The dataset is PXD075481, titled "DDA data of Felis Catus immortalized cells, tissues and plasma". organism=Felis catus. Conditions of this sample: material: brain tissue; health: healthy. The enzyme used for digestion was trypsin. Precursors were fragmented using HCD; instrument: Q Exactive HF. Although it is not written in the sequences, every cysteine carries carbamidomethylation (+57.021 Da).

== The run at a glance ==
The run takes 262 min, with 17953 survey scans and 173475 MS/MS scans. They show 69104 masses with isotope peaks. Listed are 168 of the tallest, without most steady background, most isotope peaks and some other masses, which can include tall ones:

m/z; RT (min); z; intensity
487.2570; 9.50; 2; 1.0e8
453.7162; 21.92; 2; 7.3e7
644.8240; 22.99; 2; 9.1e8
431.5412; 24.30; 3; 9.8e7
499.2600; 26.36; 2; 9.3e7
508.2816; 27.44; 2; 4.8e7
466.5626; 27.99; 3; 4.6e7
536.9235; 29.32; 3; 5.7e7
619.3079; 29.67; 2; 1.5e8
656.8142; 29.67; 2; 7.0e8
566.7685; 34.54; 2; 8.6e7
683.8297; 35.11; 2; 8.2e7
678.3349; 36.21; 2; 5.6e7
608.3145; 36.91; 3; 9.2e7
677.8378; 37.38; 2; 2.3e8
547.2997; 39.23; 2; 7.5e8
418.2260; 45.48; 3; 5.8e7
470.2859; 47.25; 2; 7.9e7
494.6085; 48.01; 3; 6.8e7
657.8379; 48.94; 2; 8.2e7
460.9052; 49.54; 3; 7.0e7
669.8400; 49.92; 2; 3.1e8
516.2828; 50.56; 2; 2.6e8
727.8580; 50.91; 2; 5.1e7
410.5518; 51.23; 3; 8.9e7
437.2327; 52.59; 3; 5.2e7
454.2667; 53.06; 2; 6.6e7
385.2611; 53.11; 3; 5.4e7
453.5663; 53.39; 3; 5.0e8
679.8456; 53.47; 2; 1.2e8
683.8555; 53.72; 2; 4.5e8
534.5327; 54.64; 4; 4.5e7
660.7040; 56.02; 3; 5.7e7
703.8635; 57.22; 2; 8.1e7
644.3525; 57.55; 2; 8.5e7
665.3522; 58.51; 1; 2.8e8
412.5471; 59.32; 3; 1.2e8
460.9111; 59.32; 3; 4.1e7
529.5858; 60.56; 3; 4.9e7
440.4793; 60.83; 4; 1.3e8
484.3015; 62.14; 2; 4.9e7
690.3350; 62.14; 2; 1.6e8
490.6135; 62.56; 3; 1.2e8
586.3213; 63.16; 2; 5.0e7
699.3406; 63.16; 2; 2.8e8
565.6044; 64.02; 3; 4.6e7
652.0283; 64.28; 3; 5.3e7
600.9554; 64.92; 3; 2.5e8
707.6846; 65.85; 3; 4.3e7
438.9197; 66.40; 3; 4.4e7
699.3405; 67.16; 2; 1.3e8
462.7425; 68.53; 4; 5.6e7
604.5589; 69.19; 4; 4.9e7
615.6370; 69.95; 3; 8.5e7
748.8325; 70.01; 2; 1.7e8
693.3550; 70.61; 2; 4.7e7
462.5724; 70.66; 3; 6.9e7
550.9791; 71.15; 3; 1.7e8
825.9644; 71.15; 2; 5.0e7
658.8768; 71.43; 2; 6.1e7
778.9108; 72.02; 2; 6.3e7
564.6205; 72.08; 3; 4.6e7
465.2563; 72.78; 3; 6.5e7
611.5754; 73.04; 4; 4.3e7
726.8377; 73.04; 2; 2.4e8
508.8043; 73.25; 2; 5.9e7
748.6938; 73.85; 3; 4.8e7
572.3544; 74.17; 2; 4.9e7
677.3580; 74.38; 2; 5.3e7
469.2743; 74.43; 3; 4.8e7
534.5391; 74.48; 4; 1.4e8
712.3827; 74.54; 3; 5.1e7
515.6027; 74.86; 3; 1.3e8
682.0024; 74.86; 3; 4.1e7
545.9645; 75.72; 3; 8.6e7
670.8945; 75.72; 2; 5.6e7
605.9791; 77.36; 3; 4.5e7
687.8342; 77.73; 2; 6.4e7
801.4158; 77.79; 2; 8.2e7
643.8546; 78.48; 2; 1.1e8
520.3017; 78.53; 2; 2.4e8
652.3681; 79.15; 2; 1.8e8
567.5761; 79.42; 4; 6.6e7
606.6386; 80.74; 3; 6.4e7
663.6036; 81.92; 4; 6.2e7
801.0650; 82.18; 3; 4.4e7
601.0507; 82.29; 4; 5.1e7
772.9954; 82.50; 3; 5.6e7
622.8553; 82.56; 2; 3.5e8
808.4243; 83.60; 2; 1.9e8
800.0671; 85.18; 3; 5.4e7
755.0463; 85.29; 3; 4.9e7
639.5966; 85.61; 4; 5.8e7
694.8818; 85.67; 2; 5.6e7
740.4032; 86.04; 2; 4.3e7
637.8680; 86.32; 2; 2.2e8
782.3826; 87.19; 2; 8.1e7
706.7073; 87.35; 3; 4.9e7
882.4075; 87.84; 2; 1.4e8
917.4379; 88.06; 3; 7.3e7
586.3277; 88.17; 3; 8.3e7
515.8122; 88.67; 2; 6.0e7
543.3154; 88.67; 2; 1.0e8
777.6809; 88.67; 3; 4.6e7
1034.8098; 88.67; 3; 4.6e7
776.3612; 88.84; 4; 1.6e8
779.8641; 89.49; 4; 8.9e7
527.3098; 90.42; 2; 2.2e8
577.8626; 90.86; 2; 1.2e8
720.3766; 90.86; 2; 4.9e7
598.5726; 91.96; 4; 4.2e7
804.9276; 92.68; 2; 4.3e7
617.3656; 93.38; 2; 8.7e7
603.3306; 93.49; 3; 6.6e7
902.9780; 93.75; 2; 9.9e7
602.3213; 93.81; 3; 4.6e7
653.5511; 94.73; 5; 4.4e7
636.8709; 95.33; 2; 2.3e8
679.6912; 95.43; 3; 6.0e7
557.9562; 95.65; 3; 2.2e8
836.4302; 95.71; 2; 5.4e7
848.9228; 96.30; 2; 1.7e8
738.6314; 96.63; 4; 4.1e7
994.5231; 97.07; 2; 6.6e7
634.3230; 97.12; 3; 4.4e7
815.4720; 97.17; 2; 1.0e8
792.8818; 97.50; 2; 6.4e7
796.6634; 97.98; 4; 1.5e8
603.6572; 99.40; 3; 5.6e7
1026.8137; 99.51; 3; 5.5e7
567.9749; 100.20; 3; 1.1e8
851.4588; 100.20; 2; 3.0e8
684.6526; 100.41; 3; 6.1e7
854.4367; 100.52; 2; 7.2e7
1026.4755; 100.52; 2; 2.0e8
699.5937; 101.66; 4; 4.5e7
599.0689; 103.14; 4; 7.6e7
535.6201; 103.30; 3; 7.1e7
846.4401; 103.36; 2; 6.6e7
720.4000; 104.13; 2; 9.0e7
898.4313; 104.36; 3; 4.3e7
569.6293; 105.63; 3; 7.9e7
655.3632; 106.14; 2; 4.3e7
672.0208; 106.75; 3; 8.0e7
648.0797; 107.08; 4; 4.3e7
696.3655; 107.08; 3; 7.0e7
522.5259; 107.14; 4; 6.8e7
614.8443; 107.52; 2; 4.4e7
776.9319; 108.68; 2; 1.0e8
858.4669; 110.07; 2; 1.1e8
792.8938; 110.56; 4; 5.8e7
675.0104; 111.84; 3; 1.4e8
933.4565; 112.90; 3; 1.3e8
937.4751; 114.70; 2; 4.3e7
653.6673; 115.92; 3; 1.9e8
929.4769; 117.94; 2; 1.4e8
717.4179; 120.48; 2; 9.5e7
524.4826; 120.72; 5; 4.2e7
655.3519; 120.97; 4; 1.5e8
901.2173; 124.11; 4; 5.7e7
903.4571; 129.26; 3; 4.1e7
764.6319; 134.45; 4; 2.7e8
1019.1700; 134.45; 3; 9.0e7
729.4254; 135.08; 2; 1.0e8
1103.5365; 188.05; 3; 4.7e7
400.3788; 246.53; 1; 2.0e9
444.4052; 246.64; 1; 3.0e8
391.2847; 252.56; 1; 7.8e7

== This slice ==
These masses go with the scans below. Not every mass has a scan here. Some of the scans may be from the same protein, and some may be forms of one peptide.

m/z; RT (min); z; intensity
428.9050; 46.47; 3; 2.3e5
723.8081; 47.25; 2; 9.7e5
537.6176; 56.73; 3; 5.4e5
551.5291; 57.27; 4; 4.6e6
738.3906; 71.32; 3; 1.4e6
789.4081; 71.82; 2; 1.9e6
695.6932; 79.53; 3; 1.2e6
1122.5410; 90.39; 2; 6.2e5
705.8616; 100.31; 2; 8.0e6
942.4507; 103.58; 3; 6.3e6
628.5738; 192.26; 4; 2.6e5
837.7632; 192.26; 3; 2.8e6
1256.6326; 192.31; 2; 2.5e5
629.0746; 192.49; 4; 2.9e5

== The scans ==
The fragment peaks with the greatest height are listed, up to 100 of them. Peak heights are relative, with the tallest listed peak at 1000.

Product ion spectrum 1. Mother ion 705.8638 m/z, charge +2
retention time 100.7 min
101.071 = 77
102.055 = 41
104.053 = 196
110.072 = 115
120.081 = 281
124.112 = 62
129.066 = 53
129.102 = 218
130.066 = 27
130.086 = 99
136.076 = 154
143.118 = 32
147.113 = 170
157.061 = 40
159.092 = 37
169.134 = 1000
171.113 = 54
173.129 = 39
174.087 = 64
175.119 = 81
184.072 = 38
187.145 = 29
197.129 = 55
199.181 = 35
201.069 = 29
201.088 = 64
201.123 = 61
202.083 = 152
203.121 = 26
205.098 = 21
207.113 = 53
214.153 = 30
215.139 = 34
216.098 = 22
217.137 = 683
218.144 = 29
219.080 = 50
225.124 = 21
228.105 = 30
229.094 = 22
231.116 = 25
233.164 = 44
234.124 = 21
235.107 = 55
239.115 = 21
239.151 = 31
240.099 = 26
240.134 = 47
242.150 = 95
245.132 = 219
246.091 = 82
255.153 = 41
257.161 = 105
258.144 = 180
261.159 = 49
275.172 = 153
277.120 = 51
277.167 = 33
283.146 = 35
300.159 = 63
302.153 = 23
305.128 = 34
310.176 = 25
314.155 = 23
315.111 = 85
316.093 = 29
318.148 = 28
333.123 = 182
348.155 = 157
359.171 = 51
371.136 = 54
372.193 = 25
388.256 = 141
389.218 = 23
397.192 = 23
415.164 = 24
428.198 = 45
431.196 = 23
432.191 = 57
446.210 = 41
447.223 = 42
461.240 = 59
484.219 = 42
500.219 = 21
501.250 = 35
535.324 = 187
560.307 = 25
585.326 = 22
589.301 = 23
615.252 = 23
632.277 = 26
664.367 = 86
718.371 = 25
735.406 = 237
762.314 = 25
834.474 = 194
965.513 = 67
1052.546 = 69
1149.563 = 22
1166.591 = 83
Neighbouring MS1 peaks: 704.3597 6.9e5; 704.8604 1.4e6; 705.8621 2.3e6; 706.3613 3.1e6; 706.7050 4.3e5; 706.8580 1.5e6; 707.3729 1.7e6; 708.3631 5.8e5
What it could be:
#1 LMNSMVAEFLQK | 99%
Protein: Adenylyl cyclase-associated protein (CAP2, A0ABI7YY55)
Annotated peaks: 217.137 a2, 120.081 imm. F, 735.406 y6, 245.132 b2, 129.102 y1-H2O, 104.053 imm. M, 834.474 y7, 535.324 y4, 333.123 int. MNS, 258.144 y2-NH3, 147.113 y1, 348.155 int. AEF, 275.172 y2, 388.256 y3, 257.161 y2-H2O, 130.086 y1-NH3, 664.367 y5, 315.111 int. MNS-H2O, 1166.591 y10, 101.071 imm. Q, 1052.546 y9, 965.513 y8, 461.240 int. AEFL, 432.191 int. NSMV, 359.171 b3, 428.198 b4-H2O, 447.223 int. VAEF, 446.210 b4, 102.055 imm. E, 318.148 int. SMV, 718.371 y6-NH3, 389.218 int. FLQ, 431.196 int. MVAE, 302.153 int. MVA, 1149.563 y10-NH3

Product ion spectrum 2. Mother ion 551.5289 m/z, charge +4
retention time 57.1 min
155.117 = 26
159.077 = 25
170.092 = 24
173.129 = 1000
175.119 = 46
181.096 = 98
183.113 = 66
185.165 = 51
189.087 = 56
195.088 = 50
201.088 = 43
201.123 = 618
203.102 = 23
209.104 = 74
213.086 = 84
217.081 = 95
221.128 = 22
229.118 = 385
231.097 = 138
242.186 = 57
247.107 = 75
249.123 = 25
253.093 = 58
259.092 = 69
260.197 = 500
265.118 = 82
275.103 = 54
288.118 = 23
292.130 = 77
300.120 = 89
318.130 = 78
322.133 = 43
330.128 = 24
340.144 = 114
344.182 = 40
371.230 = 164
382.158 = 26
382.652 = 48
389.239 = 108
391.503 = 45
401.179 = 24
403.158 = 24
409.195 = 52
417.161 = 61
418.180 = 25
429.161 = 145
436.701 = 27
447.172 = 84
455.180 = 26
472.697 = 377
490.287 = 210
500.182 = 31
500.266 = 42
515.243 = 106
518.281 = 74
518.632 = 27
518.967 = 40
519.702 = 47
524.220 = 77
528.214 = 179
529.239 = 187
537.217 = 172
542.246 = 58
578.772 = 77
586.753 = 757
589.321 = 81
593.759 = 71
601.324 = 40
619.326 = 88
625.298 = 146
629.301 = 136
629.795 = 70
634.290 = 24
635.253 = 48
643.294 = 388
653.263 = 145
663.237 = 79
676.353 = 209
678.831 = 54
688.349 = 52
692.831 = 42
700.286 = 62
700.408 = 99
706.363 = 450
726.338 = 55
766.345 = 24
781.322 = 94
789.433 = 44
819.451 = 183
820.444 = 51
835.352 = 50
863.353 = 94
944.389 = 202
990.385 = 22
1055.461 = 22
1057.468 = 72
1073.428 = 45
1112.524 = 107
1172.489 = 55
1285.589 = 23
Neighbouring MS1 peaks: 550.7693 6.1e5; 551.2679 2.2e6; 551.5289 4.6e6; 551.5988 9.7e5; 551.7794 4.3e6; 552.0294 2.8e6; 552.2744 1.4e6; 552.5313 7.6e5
What it could be:
#1 VEYQEDRHDLVISETELK | 99%
Protein: Adenylyl cyclase-associated protein (CAP2, A0ABI7YY55)
Annotated peaks: 586.753 b9(2+), 201.123 a2, 260.197 y2, 706.363 y6, 643.294 b10(2+), 229.118 b2, 490.287 y4, 529.239 b8(2+), 819.451 y7, 371.230 y3-H2O, 389.239 y3, 300.120 int. SET-H2O, 619.326 y5, 447.172 int. SETE, 318.130 int. SET, 524.220 int. DRHD, 1057.468 b8, 242.186 y2-H2O, 1172.489 b9, 688.349 y6-H2O, 409.195 int. DRH, 391.503 b9(3+), 692.831 b11(2+), 601.324 y5-H2O, 344.182 int. TEL, 401.179 int. EDR, 634.290 b10-H2O(2+), 1285.589 b10

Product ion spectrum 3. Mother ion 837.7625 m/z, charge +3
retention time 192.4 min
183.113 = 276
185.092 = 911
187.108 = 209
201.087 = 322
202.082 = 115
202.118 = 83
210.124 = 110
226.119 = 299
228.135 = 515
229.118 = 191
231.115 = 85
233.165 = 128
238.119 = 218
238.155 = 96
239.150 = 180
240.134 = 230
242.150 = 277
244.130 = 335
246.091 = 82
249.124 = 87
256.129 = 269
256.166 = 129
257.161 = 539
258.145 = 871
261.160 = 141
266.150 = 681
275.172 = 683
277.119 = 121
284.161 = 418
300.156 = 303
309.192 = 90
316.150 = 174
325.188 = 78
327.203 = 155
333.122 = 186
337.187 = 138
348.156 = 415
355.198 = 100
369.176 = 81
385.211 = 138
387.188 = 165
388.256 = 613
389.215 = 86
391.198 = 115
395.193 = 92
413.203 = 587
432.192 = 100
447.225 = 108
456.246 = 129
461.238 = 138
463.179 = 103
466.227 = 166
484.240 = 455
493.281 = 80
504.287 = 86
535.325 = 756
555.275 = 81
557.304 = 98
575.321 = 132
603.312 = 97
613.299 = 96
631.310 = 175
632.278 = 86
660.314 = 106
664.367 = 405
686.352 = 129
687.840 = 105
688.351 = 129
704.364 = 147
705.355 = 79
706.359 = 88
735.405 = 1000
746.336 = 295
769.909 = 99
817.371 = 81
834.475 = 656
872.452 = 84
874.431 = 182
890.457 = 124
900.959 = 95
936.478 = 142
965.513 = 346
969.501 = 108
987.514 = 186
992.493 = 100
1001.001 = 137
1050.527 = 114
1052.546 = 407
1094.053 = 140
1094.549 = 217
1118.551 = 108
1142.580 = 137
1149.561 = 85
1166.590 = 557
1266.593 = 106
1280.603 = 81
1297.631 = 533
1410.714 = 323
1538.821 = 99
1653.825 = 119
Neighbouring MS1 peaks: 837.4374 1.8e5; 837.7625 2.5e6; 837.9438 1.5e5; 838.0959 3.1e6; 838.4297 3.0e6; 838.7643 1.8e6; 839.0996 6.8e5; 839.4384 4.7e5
Relative to scan 1, the neutral mass is about 1100.55 Da heavier. Recurring here: that scan's y3, y4, y5, y6, y7, y8, y9 and y10.
What it could be:
#1 GVAPSVEAFDKLMNSMVAEFLQK | 99%
Protein: Adenylyl cyclase-associated protein (CAP2, A0ABI7YY55)
Annotated peaks: 735.405 y6, 185.092 int. PS, 258.145 y2-NH3, 535.325 y4, 275.172 y2, 266.150 int. PSV-H2O, 834.475 y7, 388.256 y3, 413.203 int. PSVE, 1166.590 y10, 257.161 y2-H2O, 1297.631 y11, 228.135 b3, 484.240 int. PSVEA, 284.161 int. PSV, 348.156 int. EAF, 1052.546 y9, 664.367 y5, 965.513 y8, 244.130 int. DK, 1410.714 y12, 201.087 int. EA, 300.156 int. VEA, 242.150 int. LQ, 256.129 int. APS, 238.119 int. APS-H2O, 1094.549 y19(2+)+i, 187.108 int. SV, 229.118 int. VE, 333.122 int. MNS, 631.310 int. PSVEAF, 316.150 int. SVE, 387.188 int. SVEA, 936.478 y16(2+), 261.160 int. FL, 1094.053 y19(2+), 461.238 int. AEFL, 1142.580 y20(2+), 1001.001 y17(2+), 233.165 int. FL-CO, 277.119 int. EF, 1653.825 y14, 202.082 int. NS, 391.198 int. FDK, 1050.527 y18(2+), 210.124 b3-H2O, 447.225 int. VEAF, 355.198 int. VAPS, 992.493 y17-NH3(2+), 432.192 int. NSMV, 1538.821 y13, 769.909 y13(2+), 900.959 y15(2+), 249.124 int. EF-CO, 504.287 int. FDKL, 231.115 int. MV, 1149.561 y10-NH3, 246.091 int. MN, 1280.603 y11-NH3, 493.281 b6-H2O, 325.188 b4

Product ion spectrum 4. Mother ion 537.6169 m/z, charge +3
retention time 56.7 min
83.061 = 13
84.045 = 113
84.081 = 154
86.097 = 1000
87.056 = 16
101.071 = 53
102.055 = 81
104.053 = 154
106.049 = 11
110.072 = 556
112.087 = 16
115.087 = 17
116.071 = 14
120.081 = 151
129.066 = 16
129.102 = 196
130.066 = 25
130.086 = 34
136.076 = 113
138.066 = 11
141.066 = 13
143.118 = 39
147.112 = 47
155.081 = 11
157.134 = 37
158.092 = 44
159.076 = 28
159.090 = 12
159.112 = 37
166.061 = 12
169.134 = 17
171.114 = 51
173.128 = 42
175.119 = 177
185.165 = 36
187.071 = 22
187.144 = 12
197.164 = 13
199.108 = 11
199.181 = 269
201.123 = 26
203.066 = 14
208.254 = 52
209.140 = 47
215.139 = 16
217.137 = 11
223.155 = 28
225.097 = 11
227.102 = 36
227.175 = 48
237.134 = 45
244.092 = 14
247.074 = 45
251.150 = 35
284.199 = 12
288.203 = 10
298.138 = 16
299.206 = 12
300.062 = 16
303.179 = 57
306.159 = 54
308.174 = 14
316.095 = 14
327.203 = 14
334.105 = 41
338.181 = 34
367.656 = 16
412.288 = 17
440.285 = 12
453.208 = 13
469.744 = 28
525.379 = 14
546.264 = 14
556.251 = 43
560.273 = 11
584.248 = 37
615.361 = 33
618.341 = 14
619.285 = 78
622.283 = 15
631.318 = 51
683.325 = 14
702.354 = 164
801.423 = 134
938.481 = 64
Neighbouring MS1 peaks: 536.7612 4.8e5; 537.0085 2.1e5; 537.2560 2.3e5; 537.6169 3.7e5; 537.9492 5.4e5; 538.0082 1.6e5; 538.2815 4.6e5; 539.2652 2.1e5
What it could be:
#1 LIMDSLHVAAQEQR | 99%
Protein: Dynamin-type G domain-containing protein (MFN2, A0ABI8AIN0)
Annotated peaks: 86.097 imm. L/I, 110.072 imm. H, 199.181 a2, 175.119 y1, 702.354 y6, 104.053 imm. M, 801.423 y7, 84.045 imm. E-H2O, 102.055 imm. E, 938.481 y8, 303.179 y2, 101.071 imm. Q, 631.318 y5, 171.114 int. VA, 227.175 b2, 209.140 int. HV-CO, 237.134 int. HV, 247.074 int. MD, 158.092 y1-NH3, 173.128 int. SL-CO, 334.105 int. MDS, 143.118 int. VA-CO, 251.150 int. LH, 338.181 int. SLH, 469.744 y8(2+), 223.155 int. LH-CO, 201.123 int. SL, 112.087 imm. R-NH3, 203.066 int. DS, 308.174 int. HVA, 316.095 int. MDS-H2O, 453.208 int. DSLH, 560.273 b5

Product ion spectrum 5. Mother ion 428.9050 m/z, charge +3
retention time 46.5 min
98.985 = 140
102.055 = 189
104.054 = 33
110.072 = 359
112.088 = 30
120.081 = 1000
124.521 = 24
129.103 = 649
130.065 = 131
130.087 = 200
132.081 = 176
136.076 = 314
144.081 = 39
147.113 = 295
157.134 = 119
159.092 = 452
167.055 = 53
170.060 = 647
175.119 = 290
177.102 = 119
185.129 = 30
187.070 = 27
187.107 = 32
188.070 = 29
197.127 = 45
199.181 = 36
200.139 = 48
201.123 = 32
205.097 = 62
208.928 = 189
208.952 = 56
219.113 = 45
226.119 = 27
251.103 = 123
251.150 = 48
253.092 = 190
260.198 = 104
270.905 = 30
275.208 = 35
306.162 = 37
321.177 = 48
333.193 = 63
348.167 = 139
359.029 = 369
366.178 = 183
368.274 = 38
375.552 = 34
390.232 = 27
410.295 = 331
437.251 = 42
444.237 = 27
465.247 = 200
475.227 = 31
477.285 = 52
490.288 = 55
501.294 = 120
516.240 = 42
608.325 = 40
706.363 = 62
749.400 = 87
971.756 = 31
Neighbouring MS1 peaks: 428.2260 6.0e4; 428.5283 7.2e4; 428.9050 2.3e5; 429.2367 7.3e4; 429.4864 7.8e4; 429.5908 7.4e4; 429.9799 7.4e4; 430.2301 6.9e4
What it could be:
#1 HDLVISETELK selected as M+1 | 99%
Protein: Adenylyl cyclase-associated protein (CAP2, A0ABI7YY55)
Annotated peaks: 129.103 y1-H2O, 110.072 imm. H, 147.113 y1, 465.247 b4, 130.087 y1-NH3, 253.092 b2, 102.055 imm. E, 366.178 b3, 348.167 b3-H2O, 260.198 y2, 706.363 y6, 490.288 y4, 437.251 a4

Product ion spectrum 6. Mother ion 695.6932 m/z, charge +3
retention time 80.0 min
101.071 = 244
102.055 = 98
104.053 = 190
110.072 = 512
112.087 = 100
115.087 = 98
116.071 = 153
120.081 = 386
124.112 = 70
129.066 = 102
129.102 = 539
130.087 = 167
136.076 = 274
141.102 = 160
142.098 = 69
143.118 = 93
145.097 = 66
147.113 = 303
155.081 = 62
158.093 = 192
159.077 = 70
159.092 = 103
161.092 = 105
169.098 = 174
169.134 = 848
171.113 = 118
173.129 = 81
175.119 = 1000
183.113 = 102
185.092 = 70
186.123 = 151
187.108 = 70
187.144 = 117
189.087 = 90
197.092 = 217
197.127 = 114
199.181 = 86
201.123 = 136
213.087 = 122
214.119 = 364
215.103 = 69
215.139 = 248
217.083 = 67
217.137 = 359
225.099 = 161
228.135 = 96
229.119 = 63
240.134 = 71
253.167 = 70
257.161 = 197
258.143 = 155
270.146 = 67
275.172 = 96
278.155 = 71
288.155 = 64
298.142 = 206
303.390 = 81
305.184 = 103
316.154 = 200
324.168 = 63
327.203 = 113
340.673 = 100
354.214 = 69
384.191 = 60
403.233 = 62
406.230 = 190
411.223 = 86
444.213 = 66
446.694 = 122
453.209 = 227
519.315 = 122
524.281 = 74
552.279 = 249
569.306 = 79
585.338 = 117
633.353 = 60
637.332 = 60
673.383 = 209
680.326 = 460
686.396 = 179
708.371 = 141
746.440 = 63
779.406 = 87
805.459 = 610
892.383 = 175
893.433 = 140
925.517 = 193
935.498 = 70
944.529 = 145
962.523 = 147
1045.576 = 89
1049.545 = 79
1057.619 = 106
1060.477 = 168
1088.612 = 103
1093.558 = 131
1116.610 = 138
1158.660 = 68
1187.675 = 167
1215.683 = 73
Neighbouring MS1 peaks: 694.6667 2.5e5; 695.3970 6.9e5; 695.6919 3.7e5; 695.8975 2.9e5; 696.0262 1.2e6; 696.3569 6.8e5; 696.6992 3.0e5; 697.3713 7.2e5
What it could be:
#1 HSVEVQVNVMSENILTGTK | 99%
Protein: HotDog ACOT-type domain-containing protein (ACOT7, A0ABI8AFG7)
Annotated peaks: 129.102 y1-H2O, 110.072 imm. H, 147.113 y1, 552.279 b5, 101.071 imm. Q, 453.209 b4, 298.142 int. SVE-H2O, 316.154 int. SVE, 104.053 imm. M, 406.230 y4, 130.087 y1-NH3, 225.099 b2, 116.071 y2-NH3(2+), 962.523 y9, 1093.558 y10, 519.315 y5, 327.203 int. VQV, 305.184 y3, 340.673 b6(2+), 102.055 imm. E, 779.406 b7, 524.281 a5, 444.213 int. SENI, 288.155 y3-NH3, 746.440 y7, 324.168 b3

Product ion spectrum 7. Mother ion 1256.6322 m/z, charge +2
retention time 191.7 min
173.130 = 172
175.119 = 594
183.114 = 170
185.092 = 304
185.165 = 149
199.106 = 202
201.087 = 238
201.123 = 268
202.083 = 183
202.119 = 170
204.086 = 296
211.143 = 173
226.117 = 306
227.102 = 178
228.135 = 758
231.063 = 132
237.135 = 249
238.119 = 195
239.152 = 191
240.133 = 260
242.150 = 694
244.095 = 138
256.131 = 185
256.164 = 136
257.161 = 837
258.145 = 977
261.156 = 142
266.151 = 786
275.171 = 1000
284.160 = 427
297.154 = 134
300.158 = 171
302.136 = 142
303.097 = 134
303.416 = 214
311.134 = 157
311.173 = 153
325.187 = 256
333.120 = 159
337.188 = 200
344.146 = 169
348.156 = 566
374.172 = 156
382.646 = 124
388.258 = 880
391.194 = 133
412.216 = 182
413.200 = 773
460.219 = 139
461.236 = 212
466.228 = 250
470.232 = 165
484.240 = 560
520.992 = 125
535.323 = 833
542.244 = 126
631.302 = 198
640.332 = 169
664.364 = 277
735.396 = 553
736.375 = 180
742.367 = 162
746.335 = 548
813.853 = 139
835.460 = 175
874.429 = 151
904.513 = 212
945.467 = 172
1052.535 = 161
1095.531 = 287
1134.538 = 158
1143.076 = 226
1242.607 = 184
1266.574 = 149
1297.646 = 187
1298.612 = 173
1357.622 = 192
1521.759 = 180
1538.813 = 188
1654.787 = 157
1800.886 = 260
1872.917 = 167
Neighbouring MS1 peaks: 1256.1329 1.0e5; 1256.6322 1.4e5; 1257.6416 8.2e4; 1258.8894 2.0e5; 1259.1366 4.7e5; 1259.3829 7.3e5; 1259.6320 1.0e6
Relative to scan 3, the neutral mass is about 0.98 Da heavier. Shared peaks include scan 3's b3, b4, y2, y3, y4, y5, y6 and y9. Shifted by that mass, divided by the ion's charge: that scan's y11 to 1298.612, y14 to 1654.787, y20(2+) to 1143.076.
What it could be:
#1 GVAPSVEAFDKLMN(deam)SMVAEFLQK | 65%
#2 GVAPSVEAFDKLMNSMVAEFLQK selected as M+1 | 10%
Protein: Adenylyl cyclase-associated protein (CAP2, A0ABI7YY55), if the peptide is right
Annotated peaks under the best match: 275.171 y2, 258.145 y2-NH3, 388.258 y3, 257.161 y2-H2O, 535.323 y4, 266.151 int. PSV-H2O, 413.200 int. PSVE, 228.135 b3, 348.156 int. EAF, 484.240 int. PSVEA, 735.396 y6, 284.160 int. PSV, 664.364 y5, 325.187 b4, 1143.076 y20(2+), 461.236 int. AEFL, 238.119 int. APS-H2O, 256.131 int. APS, 412.216 b5, 1521.759 y13-H2O, 1298.612 y11, 300.158 int. VEA, 640.332 b7, 1872.917 y16, 1052.535 y9, 1134.538 y20-NH3(2+), 1654.787 y14, 391.194 int. FDK

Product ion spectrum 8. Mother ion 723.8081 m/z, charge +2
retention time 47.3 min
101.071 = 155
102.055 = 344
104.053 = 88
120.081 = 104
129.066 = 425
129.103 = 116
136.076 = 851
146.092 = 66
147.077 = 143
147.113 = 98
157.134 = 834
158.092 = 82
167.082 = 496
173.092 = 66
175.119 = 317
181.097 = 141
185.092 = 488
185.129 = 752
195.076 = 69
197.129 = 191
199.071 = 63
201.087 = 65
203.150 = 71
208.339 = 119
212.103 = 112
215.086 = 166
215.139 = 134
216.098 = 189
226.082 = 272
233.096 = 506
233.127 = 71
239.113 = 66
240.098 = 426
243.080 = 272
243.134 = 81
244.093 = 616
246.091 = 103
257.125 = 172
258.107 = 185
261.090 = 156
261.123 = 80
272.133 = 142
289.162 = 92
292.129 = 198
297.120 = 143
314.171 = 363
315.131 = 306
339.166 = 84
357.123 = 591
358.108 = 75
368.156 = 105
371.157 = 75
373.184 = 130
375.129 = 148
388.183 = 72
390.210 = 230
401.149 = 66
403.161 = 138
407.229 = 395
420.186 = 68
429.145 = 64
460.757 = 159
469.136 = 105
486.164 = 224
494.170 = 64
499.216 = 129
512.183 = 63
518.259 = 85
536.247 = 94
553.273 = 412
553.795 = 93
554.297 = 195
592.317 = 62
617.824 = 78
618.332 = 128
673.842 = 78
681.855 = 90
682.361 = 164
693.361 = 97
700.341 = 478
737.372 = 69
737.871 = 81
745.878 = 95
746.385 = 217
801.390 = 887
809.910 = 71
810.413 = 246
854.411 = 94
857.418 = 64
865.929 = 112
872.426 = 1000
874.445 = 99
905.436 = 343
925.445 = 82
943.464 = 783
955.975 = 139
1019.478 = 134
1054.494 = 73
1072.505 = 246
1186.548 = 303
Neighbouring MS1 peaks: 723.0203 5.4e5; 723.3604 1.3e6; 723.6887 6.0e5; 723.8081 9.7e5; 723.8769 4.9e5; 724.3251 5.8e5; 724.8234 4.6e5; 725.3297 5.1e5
What it could be:
#1 EMNEAATFYTNR | 90%
Protein: Adenylyl cyclase-associated protein (CAP2, A0ABI7YY55)
Annotated peaks: 872.426 y7, 801.390 y6, 136.076 imm. Y, 943.464 y8, 244.093 int. NE, 357.123 b3-H2O, 233.096 a2, 700.341 y5, 553.273 y4, 102.055 a1, 175.119 y1, 315.131 int. NEA, 1186.548 y10, 243.080 b2-H2O, 226.082 int. NE-H2O, 1072.505 y9, 390.210 y3, 486.164 b4-H2O, 216.098 int. TN, 261.090 b2, 375.129 b3, 297.120 int. NEA-H2O, 272.133 y2-NH3, 373.184 y3-NH3, 120.081 imm. F, 246.091 int. MN, 854.411 y7-H2O, 536.247 y4-NH3, 289.162 y2, 104.053 imm. M, 158.092 y1-NH3, 925.445 y8-H2O, 358.108 b3-NH3, 1054.494 y9-H2O, 173.092 int. AT, 201.087 int. EA
Apparently also in the isolation window: AIEINPDSAQPYK (2+, m/z 723.36): 147.113 y1, 185.129 b2, 314.171 b3, 407.229 y3, 693.361 y6, 905.436 y8, 1019.478 y9

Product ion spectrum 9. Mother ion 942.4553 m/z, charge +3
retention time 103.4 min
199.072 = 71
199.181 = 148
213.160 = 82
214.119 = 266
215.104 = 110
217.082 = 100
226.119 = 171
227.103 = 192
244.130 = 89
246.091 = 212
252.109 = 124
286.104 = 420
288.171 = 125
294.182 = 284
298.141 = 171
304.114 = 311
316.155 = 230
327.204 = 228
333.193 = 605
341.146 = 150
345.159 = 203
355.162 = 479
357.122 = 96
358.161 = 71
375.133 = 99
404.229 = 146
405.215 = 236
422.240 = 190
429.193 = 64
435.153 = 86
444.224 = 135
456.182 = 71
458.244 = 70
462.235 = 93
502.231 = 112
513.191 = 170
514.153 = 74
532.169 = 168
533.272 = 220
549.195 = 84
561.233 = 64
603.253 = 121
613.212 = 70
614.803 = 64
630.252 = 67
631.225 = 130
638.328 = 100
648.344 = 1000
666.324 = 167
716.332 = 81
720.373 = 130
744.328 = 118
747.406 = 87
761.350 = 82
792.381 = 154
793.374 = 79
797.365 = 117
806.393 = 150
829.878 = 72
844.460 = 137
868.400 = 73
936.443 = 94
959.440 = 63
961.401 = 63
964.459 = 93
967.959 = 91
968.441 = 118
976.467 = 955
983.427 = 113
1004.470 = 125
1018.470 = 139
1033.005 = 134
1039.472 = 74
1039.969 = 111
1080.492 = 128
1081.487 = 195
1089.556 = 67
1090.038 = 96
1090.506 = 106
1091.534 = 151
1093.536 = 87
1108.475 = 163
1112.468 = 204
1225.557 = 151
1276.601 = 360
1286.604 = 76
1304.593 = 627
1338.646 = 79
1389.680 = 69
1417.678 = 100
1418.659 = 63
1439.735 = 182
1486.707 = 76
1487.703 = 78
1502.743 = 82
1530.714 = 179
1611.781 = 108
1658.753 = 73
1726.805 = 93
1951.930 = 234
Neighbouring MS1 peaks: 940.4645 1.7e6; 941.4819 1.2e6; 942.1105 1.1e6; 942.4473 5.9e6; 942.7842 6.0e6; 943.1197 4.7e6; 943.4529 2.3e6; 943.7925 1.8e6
What it could be:
#1 SSEMNVLIPQDGDYREFPVPEQFK | 99%
Protein: Adenylyl cyclase-associated protein (CAP2, A0ABI7YY55)
Annotated peaks: 648.344 y5, 976.467 y16(2+), 355.162 int. PEQ, 286.104 b3-H2O, 304.114 b3, 294.182 y2, 405.215 y3-NH3, 1951.930 y16, 316.155 y5-NH3(2+), 327.204 int. NVL, 533.272 y4-H2O, 345.159 int. MNV, 422.240 y3, 1439.735 y11, 513.191 int. PQDGD, 532.169 b5-NH3, 806.393 y13(2+), 341.146 int. PQD, 404.229 y3-H2O, 844.460 y7, 1033.005 y17(2+), 720.373 y11(2+), 1080.492 b19-H2O(2+), 744.328 b7-NH3, 502.231 int. PEQF, 1039.969 b18(2+), 1611.781 y13, 375.133 int. EMN, 357.122 int. EMN-H2O, 936.443 precursor-H2O(3+), 1726.805 y14, 967.959 y16-NH3(2+), 747.406 y6, 435.153 b4, 549.195 b5, 761.350 b7, 458.244 int. MNVL, 1089.556 y18(2+), 630.252 b6-H2O

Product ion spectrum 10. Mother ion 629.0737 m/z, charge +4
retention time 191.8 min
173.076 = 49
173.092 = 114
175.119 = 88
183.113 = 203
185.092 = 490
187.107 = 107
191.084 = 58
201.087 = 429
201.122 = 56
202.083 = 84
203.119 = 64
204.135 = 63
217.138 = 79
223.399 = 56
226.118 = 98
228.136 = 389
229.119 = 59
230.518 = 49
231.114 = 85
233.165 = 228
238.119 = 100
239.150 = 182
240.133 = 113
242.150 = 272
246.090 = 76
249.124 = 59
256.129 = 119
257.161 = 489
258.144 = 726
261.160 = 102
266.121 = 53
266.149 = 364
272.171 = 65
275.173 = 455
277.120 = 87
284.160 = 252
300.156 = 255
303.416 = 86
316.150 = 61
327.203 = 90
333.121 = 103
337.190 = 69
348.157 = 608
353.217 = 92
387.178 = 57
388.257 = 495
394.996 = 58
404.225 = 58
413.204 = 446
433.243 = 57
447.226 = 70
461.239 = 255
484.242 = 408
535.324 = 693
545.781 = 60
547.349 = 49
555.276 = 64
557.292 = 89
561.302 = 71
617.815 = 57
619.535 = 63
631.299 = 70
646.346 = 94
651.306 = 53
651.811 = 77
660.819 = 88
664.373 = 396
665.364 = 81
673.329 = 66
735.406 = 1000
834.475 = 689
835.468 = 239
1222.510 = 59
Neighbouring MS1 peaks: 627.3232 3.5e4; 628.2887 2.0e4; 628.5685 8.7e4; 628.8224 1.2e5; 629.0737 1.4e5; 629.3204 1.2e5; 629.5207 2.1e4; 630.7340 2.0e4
What it could be:
#1 GVAPSVEAFDKLMNSMVAEFLQK selected as M+2 | 75%
#2 GVAPSVEAFDKLMN(deam)SMVAEFLQK selected as M+1 | 10%
Protein: Adenylyl cyclase-associated protein (CAP2, A0ABI7YY55)
Annotated peaks under the best match: 735.406 y6, 258.144 y2-NH3, 535.324 y4, 834.475 y7, 348.157 int. EAF, 388.257 y3, 257.161 y2-H2O, 275.173 y2, 413.204 int. PSVE, 484.242 int. PSVEA, 664.373 y5, 228.136 b3, 266.149 int. PSV-H2O, 300.156 int. VEA, 461.239 int. AEFL, 284.160 int. PSV, 256.129 int. APS, 333.121 int. MNS, 238.119 int. APS-H2O, 447.226 int. VEAF, 316.150 int. SVE

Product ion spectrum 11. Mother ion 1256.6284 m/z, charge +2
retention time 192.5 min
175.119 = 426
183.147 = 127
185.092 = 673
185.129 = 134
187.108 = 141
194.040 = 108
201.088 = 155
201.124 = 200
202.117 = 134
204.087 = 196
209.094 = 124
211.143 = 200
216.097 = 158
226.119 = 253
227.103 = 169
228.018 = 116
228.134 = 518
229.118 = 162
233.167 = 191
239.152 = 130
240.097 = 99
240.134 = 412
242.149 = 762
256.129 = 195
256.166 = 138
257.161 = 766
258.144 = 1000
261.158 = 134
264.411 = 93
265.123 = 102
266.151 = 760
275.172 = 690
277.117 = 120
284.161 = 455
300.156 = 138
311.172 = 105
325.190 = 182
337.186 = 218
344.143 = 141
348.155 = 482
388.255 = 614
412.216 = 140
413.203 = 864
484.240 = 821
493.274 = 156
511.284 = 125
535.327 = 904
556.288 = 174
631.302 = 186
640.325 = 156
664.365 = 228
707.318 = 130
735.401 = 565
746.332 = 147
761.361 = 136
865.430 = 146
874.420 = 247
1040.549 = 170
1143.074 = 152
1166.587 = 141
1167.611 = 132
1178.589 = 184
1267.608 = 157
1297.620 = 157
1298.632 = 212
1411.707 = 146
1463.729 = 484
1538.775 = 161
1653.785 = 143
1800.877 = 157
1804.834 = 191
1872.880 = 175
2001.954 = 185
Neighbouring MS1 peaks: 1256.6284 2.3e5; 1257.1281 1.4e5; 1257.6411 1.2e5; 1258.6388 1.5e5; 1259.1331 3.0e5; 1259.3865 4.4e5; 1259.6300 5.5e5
What it could be: no peptide assigned

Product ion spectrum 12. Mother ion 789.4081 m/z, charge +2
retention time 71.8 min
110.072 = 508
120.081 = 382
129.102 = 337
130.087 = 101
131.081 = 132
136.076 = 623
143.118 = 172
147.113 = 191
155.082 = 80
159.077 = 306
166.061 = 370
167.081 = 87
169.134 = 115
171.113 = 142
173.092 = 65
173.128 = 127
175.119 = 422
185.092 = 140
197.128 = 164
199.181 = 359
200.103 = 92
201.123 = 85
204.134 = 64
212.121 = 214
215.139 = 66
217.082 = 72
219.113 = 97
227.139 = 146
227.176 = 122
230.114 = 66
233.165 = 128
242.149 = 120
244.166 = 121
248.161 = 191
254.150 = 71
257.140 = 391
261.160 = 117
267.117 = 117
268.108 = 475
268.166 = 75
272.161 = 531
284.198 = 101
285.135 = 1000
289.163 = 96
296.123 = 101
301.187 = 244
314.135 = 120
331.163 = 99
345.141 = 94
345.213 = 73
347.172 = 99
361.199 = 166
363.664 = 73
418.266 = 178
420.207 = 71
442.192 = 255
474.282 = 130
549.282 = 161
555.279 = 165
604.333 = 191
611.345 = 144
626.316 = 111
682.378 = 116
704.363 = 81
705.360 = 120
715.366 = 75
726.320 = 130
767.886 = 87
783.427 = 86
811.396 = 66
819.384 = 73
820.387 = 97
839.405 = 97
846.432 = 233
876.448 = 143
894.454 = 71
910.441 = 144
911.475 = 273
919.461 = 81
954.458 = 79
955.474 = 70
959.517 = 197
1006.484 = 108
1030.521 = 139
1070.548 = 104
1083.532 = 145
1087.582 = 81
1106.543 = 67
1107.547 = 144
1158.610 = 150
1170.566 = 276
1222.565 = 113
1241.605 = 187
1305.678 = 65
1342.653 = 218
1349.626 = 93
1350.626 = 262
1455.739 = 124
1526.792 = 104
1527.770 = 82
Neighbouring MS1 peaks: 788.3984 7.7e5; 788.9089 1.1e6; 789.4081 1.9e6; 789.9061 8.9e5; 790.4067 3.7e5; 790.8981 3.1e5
What it could be:
#1 SALFAQLNQGEGITK selected as M+1 | 90%
Protein: Adenylyl cyclase-associated protein (CAP2, A0ABI7YY55)
Annotated peaks: 272.161 b3, 120.081 imm. F, 129.102 y1-H2O, 159.077 b2, 846.432 y8, 959.517 y9, 147.113 y1, 248.161 y2, 604.333 y6, 418.266 y4, 1158.610 y11, 131.081 a2, 244.166 a3, 1070.548 y10-NH3, 130.087 y1-NH3, 347.172 int. FAQ, 1087.582 y10, 715.366 y7-NH3, 254.150 b3-H2O, 1305.678 y12

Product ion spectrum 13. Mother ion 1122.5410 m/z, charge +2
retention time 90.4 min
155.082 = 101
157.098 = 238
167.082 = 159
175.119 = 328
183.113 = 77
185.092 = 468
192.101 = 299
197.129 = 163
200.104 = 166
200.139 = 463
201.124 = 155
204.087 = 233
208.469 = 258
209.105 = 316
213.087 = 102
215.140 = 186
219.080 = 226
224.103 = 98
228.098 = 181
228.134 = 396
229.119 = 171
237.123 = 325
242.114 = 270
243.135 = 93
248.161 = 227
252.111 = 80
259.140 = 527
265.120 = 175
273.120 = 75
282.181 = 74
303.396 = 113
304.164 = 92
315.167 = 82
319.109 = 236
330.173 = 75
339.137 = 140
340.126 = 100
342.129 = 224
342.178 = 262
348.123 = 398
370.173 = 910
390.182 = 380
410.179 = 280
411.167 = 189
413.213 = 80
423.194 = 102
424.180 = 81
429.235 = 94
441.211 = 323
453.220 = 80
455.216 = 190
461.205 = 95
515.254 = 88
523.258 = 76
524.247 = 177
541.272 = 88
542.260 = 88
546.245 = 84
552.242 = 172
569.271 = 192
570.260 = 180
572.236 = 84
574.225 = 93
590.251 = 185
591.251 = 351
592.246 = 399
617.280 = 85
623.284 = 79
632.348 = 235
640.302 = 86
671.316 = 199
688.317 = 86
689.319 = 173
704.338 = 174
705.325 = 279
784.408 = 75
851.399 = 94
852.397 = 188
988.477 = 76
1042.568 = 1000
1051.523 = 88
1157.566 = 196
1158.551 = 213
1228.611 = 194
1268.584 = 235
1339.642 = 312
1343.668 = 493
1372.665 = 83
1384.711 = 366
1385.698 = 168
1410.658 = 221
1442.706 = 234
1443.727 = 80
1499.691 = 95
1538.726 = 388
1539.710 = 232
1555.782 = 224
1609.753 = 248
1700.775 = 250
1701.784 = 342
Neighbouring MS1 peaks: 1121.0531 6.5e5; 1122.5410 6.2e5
What it could be:
#1 SMEIEVLVDADPVVDNSQKR | 90%
Protein: HotDog ACOT-type domain-containing protein (ACOT7, A0ABI8AFG7)
Annotated peaks: 1042.568 y9, 1343.668 y12, 348.123 b3, 175.119 y1, 632.348 y5, 1442.706 y13, 219.080 b2, 671.316 b6-H2O, 590.251 b5, 689.319 b6, 461.205 b4, 572.236 b5-H2O

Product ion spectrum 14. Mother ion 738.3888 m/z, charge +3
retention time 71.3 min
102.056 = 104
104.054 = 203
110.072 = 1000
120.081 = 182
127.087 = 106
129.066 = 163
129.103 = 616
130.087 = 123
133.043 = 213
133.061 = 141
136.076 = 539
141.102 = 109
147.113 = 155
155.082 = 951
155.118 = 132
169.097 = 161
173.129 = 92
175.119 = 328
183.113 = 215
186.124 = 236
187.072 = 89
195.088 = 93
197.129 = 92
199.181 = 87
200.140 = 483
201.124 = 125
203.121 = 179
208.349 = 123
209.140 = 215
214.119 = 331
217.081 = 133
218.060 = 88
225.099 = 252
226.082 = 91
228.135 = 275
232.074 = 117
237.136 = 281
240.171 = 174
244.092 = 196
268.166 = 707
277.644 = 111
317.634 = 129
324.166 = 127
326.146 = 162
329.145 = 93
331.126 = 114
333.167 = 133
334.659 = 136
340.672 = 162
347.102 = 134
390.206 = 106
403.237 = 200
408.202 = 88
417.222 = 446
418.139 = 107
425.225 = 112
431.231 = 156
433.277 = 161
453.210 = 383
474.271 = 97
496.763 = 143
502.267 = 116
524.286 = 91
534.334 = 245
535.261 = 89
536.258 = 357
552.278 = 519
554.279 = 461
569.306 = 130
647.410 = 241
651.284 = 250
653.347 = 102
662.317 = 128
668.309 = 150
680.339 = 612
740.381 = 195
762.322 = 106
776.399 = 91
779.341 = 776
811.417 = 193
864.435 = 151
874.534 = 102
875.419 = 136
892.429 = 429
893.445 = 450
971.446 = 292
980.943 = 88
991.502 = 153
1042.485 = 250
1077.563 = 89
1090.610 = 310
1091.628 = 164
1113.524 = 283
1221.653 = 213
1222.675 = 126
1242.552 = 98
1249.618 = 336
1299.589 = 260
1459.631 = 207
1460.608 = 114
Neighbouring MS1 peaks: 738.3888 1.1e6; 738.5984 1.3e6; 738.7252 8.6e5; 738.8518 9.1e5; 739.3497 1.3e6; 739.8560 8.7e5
Compared with scan 6, the neutral mass is about 128.09 Da heavier. Shared peaks include scan 6's b2, b3, b4, b5, b6(2+) and y1. Moved by the same mass: that scan's y3 to 433.277 (y4 here), y5 to 647.410 (y6 here), y7 to 874.534 (y8 here), y9 to 1090.610 (y10 here), y10 to 1221.653 (y11 here).
What it could be:
#1 HSVEVQVNVMSENILTGTKK | 99%
Protein: HotDog ACOT-type domain-containing protein (ACOT7, A0ABI8AFG7)
Annotated peaks: 110.072 imm. H, 129.103 y1-H2O, 680.339 b6, 552.278 b5, 893.445 b8, 453.210 b4, 1090.610 y10, 225.099 b2, 647.410 y6, 1221.653 y11, 104.054 imm. M, 340.672 b6(2+), 433.277 y4, 147.113 y1, 496.763 b9(2+), 324.166 b3, 130.087 y1-NH3, 331.126 int. SEN, 390.206 b7(2+), 102.056 imm. E, 874.534 y8, 524.286 a5

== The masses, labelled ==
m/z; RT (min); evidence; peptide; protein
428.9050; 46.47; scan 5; HDLVISETELK selected as M+1; CAP2
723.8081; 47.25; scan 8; EMNEAATFYTNR; CAP2
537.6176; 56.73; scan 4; LIMDSLHVAAQEQR; MFN2
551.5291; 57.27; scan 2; VEYQEDRHDLVISETELK; CAP2
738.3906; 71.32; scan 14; HSVEVQVNVMSENILTGTKK; ACOT7
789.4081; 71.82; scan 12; SALFAQLNQGEGITK selected as M+1; CAP2
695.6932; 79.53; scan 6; HSVEVQVNVMSENILTGTK; ACOT7
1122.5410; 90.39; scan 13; SMEIEVLVDADPVVDNSQKR; ACOT7
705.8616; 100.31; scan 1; LMNSMVAEFLQK; CAP2
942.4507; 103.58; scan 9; SSEMNVLIPQDGDYREFPVPEQFK; CAP2
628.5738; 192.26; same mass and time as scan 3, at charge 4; GVAPSVEAFDKLMNSMVAEFLQK; CAP2
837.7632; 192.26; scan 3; GVAPSVEAFDKLMNSMVAEFLQK; CAP2
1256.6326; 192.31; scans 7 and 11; GVAPSVEAFDKLMN(deam)SMVAEFLQK (uncertain); CAP2, if the peptide is right
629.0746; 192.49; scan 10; GVAPSVEAFDKLMNSMVAEFLQK selected as M+2 (uncertain); CAP2

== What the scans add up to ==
- Scans 1, 2, 3, 5, 8, 9, 10 and 12: 7 peptides of Adenylyl cyclase-associated protein (CAP2, A0ABI7YY55). These scans cover residues 157-179, 274-285, 377-391, 450-467 and 553-576 of its 593 residues. Scan 7 may belong here too.
- Scans 6, 13 and 14: 3 peptides of HotDog ACOT-type domain-containing protein (ACOT7, A0ABI8AFG7). These scans cover residues 173-192 and 342-361 of its 419 residues.